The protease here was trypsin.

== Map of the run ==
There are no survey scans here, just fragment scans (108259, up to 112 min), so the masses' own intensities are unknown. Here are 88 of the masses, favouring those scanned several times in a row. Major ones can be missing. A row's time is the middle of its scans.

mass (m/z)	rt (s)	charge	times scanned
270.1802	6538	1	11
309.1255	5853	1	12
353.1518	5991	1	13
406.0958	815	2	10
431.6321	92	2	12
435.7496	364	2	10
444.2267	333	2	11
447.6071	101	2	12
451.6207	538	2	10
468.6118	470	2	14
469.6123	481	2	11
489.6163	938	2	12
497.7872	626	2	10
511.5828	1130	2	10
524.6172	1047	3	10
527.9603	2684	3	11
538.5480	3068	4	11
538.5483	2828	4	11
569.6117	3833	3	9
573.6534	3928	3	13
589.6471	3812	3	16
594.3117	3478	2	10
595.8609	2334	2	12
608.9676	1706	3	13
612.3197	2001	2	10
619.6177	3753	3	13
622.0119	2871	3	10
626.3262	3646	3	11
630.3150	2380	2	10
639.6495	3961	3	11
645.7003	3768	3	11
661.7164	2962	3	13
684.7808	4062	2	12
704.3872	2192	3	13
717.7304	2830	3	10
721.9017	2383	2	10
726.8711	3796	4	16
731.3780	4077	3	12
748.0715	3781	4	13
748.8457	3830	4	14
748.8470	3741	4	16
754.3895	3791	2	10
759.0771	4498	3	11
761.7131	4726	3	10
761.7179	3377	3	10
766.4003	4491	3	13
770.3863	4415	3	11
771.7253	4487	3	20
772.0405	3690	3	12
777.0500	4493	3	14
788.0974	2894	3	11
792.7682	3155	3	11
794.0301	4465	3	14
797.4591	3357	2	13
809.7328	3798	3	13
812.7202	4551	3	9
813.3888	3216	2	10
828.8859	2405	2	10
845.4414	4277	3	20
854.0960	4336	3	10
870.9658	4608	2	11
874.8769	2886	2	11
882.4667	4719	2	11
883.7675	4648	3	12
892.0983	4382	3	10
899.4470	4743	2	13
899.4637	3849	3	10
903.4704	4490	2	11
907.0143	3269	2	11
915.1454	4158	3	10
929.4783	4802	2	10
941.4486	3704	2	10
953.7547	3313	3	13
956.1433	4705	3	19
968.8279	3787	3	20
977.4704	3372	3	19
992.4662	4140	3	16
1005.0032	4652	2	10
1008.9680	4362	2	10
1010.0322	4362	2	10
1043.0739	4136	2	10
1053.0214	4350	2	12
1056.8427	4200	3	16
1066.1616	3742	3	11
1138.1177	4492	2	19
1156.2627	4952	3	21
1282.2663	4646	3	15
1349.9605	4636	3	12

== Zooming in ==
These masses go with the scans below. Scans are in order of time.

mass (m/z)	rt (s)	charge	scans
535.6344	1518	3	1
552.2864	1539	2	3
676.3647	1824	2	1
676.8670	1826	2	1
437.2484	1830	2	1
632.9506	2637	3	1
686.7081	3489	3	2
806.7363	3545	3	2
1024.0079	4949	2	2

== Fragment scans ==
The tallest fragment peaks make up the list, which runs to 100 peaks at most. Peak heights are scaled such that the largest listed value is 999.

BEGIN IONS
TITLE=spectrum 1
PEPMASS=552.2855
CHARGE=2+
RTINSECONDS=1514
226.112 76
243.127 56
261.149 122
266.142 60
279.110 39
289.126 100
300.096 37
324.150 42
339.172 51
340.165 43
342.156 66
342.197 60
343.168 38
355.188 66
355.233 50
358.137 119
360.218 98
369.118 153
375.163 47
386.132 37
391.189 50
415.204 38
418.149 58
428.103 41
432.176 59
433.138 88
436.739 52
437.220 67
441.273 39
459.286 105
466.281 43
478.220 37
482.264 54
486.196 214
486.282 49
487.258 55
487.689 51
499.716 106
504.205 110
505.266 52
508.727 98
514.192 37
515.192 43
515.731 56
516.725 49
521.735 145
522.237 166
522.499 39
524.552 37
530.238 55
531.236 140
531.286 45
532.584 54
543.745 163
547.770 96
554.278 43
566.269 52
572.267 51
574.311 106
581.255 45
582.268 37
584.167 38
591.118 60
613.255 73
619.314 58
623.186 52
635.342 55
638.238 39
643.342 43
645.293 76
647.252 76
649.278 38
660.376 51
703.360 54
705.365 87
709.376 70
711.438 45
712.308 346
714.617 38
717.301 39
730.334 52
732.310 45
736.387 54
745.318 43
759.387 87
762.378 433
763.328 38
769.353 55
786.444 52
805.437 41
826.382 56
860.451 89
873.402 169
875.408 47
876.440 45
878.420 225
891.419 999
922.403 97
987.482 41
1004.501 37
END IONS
Possible identities:
#1 VIEGMDVVNK - 99%
Interpreted peaks: 261.149 y2; 342.197 b3; 360.218 y3; 433.138 int. EGMD; 459.286 y4; 574.311 y5; 645.293 b6; 705.365 y6; 762.378 y7; 873.402 y8-H2O; 891.419 y8; 987.482 y9-NH3; 1004.501 y9

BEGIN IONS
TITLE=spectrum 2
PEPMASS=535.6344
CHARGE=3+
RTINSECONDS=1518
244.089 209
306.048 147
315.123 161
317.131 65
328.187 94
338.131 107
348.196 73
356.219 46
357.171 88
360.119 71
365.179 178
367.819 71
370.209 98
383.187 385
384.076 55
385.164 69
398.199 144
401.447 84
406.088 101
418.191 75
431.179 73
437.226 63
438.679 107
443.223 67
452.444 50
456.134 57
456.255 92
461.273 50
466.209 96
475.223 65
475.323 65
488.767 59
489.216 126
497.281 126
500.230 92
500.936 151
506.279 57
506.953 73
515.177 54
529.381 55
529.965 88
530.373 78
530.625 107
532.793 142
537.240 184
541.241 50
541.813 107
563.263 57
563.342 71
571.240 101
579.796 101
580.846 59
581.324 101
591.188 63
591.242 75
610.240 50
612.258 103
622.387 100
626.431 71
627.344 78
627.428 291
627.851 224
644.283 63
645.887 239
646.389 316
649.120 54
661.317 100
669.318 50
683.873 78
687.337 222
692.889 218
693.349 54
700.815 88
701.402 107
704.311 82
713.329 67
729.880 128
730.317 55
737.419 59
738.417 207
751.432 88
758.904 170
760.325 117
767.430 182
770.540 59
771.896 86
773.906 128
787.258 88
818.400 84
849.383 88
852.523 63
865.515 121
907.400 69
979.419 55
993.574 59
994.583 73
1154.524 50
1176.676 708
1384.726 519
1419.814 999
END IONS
Possible identities:
#1 ANEILAQKDFLSKK - 95%
Interpreted peaks: 475.323 y4; 488.767 y8-NH3 2+; 497.281 y8 2+; 529.965 precursor-NH3 3+; 580.846 y10-NH3 2+; 622.387 y5; 645.887 y11 2+; 646.389 y11 2+ 13C; 701.402 y12-H2O 2+; 737.419 y6; 767.430 y13 2+; 865.515 y7; 993.574 y8; 994.583 y8 13C; 1419.814 y12

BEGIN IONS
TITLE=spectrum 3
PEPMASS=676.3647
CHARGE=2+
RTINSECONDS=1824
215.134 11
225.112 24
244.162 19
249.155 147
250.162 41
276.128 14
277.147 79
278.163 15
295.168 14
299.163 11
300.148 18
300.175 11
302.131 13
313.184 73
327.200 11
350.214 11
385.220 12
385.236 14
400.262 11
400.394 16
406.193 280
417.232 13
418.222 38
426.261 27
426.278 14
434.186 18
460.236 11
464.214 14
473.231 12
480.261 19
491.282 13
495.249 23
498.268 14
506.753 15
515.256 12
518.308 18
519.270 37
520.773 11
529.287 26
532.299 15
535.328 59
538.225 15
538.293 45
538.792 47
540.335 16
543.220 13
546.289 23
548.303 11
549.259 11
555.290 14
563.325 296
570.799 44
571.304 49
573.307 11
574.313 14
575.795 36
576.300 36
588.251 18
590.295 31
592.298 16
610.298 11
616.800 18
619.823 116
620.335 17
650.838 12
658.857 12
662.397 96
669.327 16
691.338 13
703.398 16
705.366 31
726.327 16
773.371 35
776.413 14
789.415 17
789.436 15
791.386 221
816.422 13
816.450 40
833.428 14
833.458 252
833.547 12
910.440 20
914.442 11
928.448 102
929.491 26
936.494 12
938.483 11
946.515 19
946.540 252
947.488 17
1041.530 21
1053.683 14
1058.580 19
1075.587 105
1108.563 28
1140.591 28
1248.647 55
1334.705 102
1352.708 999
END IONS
Possible identities:
#1 LYELGNVYRPK - 99%
Interpreted peaks: 244.162 y2; 249.155 a2; 277.147 b2; 400.262 y3; 406.193 b3; 417.232 y7 2+; 491.282 a4; 519.270 b4; 529.287 y9-H2O 2+; 538.293 y9 2+; 538.792 y9 2+ 13C; 546.289 y4-NH3; 548.303 a5; 563.325 y4; 576.300 b5; 619.823 y10 2+; 662.397 y5; 789.415 b7; 816.422 y7-NH3; 833.458 y7; 946.540 y8; 1075.587 y9; 1108.563 b9

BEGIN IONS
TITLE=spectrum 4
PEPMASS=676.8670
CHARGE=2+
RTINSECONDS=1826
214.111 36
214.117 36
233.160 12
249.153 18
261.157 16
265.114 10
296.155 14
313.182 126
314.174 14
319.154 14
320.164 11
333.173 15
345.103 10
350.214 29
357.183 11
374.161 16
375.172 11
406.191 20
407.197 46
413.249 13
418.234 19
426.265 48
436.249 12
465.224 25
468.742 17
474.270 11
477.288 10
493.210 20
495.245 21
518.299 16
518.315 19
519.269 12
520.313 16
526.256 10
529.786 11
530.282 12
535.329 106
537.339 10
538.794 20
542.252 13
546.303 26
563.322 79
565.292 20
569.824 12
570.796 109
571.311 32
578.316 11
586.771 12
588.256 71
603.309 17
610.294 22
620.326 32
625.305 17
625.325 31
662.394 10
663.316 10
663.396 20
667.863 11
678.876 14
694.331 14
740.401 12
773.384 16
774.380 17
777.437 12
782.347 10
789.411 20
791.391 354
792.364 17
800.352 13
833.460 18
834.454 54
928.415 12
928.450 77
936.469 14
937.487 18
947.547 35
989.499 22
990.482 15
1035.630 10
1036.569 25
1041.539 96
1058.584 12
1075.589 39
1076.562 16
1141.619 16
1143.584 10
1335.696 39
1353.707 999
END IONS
Possible identities:
#1 LYELGN[+0.9840]VYRPK - 25%
#2 LYELGNVYRPK at M+1 - 20%
#3 another sequence or form - 55%
The extra dalton could be deamidation or an isotope peak.
Interpreted peaks, assuming the first: 406.191 b3; 474.270 y8 2+; 529.786 y9-H2O 2+; 530.282 y9-NH3 2+; 538.794 y9 2+; 546.303 y4-NH3; 563.322 y4; 620.326 y10 2+; 662.394 y5; 667.863 precursor-H2O 2+; 773.384 b7-NH3; 777.437 y6; 834.454 y7; 947.547 y8; 1058.584 y9-H2O; 1076.562 y9

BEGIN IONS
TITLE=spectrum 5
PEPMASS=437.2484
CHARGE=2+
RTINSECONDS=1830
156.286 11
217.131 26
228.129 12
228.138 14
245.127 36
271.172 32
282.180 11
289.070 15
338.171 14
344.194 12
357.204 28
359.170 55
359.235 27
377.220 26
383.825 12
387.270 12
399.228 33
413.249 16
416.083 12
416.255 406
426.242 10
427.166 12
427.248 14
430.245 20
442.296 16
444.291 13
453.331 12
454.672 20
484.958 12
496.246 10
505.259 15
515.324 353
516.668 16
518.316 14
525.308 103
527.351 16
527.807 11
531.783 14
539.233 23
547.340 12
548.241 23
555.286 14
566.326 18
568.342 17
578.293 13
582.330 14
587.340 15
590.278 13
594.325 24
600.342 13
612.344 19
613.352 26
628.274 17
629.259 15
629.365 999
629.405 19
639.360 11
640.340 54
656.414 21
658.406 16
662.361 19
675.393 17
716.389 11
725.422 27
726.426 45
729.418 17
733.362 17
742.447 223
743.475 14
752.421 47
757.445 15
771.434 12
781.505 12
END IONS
Possible identities:
#1 MLNVGALR - 95%
Interpreted peaks: 217.131 a2; 245.127 b2; 271.172 y2-NH3; 359.170 b3; 359.235 y3; 399.228 y4-NH3; 416.255 y4; 515.324 y5; 612.344 y6-NH3; 629.365 y6; 725.422 y7-NH3; 742.447 y7

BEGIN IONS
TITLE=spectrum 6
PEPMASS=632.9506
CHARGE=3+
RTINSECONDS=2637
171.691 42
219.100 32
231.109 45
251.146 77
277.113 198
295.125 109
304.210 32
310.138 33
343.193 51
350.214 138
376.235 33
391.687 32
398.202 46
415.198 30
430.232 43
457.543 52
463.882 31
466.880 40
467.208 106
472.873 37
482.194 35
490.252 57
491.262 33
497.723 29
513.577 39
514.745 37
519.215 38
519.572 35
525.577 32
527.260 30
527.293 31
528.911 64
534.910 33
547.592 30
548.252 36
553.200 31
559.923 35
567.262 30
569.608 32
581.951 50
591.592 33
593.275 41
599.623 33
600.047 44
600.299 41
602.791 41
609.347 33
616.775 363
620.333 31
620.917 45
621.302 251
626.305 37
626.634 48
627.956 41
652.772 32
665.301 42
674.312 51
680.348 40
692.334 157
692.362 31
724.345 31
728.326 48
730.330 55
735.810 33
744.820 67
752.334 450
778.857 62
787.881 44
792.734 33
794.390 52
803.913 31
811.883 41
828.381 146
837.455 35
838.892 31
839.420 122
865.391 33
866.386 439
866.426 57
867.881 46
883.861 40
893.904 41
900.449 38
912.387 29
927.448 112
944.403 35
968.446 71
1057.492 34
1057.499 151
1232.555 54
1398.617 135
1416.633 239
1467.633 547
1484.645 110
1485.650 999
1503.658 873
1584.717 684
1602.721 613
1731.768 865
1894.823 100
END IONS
Possible identities:
#1 LHVGIC[+57.0215]GEHGGDPSSVEF - 99%
Interpreted peaks: 251.146 b2; 277.113 y2-H2O; 295.125 y2; 350.214 b3; 616.775 b12 2+; 665.301 y6; 680.348 b6; 752.334 b15 2+; 866.386 b17 2+; 866.426 b8; 1232.555 b12; 1398.617 b14-H2O; 1416.633 b14; 1485.650 b15-H2O; 1503.658 b15; 1584.717 b16-H2O; 1602.721 b16; 1731.768 b17

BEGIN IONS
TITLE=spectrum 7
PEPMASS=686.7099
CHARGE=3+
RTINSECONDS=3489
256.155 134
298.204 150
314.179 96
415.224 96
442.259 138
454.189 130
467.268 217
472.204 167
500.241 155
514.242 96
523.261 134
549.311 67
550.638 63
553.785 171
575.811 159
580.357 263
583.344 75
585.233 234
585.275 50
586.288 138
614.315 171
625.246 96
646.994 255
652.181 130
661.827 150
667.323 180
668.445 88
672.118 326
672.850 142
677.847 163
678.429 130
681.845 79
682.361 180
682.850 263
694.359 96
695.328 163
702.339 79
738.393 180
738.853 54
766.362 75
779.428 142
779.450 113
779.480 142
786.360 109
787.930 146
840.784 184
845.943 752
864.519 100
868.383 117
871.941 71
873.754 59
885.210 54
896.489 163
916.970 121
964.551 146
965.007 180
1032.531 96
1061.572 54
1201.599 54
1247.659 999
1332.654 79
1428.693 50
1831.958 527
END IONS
Possible identities:
#1 LLAADVIDPADGQTVLYKR - 99%
Interpreted peaks: 575.811 y10 2+; 583.344 b6; 672.850 y12-H2O 2+; 678.429 y5; 681.845 y12 2+; 738.393 y13 2+; 779.428 y14-NH3 2+; 779.480 y6; 787.930 y14 2+; 871.941 y16-H2O 2+; 964.551 y8; 1061.572 y9-H2O; 1247.659 y11; 1831.958 y17

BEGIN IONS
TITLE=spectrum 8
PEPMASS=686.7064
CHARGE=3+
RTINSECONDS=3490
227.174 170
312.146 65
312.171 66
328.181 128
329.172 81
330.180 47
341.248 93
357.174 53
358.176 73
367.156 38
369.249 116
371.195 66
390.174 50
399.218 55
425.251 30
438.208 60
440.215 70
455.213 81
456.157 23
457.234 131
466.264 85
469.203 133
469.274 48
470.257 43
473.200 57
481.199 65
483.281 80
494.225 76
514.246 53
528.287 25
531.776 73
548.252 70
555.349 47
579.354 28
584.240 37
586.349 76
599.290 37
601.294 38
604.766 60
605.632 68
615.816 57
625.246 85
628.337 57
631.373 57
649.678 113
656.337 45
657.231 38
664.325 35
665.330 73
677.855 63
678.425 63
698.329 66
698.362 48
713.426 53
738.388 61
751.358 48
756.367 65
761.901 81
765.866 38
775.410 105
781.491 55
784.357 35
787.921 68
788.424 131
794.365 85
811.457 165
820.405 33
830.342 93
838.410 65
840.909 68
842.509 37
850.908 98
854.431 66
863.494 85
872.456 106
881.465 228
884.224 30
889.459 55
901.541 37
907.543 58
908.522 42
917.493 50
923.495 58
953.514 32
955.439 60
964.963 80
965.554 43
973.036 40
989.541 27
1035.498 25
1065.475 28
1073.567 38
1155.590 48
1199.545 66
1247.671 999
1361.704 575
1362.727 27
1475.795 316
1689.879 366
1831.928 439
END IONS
The same precursor as scan 7 and at about the same time. Recurring here: scan 7's y5, y11, y13 2+, y14 2+ and y17.
Possible identities:
#1 LLAADVIDPADGQTVLYKR - 99%
Interpreted peaks: 227.174 b2; 357.174 int. AADV; 369.249 b4; 371.195 int. LAAD; 466.264 b5-H2O; 469.203 int. PADGQ; 531.776 y9-NH3 2+; 579.354 y4; 615.816 y11-NH3 2+; 678.425 y5; 738.388 y13 2+; 787.921 y14 2+; 811.457 b8; 872.456 y16-NH3 2+; 907.543 y7; 908.522 b9; 973.036 y18 2+; 1247.671 y11; 1362.727 y12; 1475.795 y13; 1689.879 y15; 1831.928 y17

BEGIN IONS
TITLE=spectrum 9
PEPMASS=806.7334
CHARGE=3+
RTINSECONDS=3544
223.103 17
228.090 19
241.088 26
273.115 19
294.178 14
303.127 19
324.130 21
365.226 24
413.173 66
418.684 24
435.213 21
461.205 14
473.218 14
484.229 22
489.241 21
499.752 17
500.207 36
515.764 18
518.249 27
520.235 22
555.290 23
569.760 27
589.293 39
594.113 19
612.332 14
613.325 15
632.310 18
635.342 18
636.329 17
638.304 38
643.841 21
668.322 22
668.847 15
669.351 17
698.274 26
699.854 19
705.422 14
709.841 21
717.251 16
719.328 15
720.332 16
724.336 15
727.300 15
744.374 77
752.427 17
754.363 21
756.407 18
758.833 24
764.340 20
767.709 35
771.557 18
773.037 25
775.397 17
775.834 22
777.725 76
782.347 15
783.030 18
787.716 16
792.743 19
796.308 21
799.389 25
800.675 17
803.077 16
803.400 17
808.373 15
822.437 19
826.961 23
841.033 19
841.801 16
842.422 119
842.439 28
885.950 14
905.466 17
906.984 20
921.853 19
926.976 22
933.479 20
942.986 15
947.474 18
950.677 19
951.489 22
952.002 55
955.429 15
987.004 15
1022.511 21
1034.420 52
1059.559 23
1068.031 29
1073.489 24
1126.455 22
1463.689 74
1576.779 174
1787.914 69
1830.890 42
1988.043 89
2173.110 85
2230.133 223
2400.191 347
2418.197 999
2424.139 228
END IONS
Possible identities:
#1 STGGGASLEFLEGKELPGVAAANDK - 99%
Interpreted peaks: 303.127 b4; 413.173 b6-H2O; 500.207 b7-H2O; 518.249 y5; 589.293 y6; 635.342 y13 2+; 699.854 y14 2+; 756.407 y15 2+; 842.439 y9; 885.950 y17-NH3 2+; 1463.689 b15; 1576.779 b16; 1787.914 y17; 1988.043 y19; 2173.110 y22; 2230.133 y23; 2418.197 precursor

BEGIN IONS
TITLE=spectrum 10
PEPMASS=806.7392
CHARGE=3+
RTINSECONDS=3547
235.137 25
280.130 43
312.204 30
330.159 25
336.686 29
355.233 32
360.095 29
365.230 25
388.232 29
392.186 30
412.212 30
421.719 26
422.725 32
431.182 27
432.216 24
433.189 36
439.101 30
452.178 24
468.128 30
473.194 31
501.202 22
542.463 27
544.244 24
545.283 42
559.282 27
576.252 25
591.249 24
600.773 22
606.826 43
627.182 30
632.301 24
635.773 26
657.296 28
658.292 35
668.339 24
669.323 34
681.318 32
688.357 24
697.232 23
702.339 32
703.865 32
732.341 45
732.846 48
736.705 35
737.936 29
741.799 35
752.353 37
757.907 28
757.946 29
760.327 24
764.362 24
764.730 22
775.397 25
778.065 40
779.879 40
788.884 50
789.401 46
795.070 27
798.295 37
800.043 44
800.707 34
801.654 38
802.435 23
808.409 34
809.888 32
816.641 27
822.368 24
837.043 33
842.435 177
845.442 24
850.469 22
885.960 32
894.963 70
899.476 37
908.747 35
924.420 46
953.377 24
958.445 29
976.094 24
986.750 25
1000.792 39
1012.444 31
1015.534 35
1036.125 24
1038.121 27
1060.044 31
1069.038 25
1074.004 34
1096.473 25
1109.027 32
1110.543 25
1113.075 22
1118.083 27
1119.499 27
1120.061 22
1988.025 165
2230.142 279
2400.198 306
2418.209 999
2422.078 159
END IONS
Possible identities: none found

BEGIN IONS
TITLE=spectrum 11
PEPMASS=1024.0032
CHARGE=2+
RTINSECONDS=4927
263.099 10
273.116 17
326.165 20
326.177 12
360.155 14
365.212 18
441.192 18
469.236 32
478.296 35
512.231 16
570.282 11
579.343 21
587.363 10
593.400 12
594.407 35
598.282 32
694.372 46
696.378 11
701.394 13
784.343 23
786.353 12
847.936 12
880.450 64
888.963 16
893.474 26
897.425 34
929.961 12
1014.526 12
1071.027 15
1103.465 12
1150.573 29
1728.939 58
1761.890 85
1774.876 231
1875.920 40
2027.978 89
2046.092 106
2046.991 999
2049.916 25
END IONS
Possible identities:
#1 NGTPVEDALQEAQDTLAFK - 99%
Interpreted peaks: 273.116 b3; 365.212 y3; 441.192 int. PVED; 469.236 b5; 478.296 y4; 512.231 int. PVEDA; 570.282 a6; 579.343 y5; 598.282 b6; 694.372 y6; 784.343 b8; 893.474 y8; 897.425 b9; 929.961 y17-NH3 2+; 1150.573 y10; 1774.876 y16; 1875.920 y17; 2046.991 precursor

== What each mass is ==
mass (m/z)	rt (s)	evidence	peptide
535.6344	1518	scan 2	ANEILAQKDFLSKK
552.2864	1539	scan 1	VIEGMDVVNK
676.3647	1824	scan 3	LYELGNVYRPK
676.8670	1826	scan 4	LYELGN[+0.9840]VYRPK (only a guess)
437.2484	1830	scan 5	MLNVGALR
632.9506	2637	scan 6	LHVGIC[+57.0215]GEHGGDPSSVEF
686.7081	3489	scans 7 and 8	LLAADVIDPADGQTVLYKR
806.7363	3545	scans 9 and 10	STGGGASLEFLEGKELPGVAAANDK
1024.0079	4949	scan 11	NGTPVEDALQEAQDTLAFK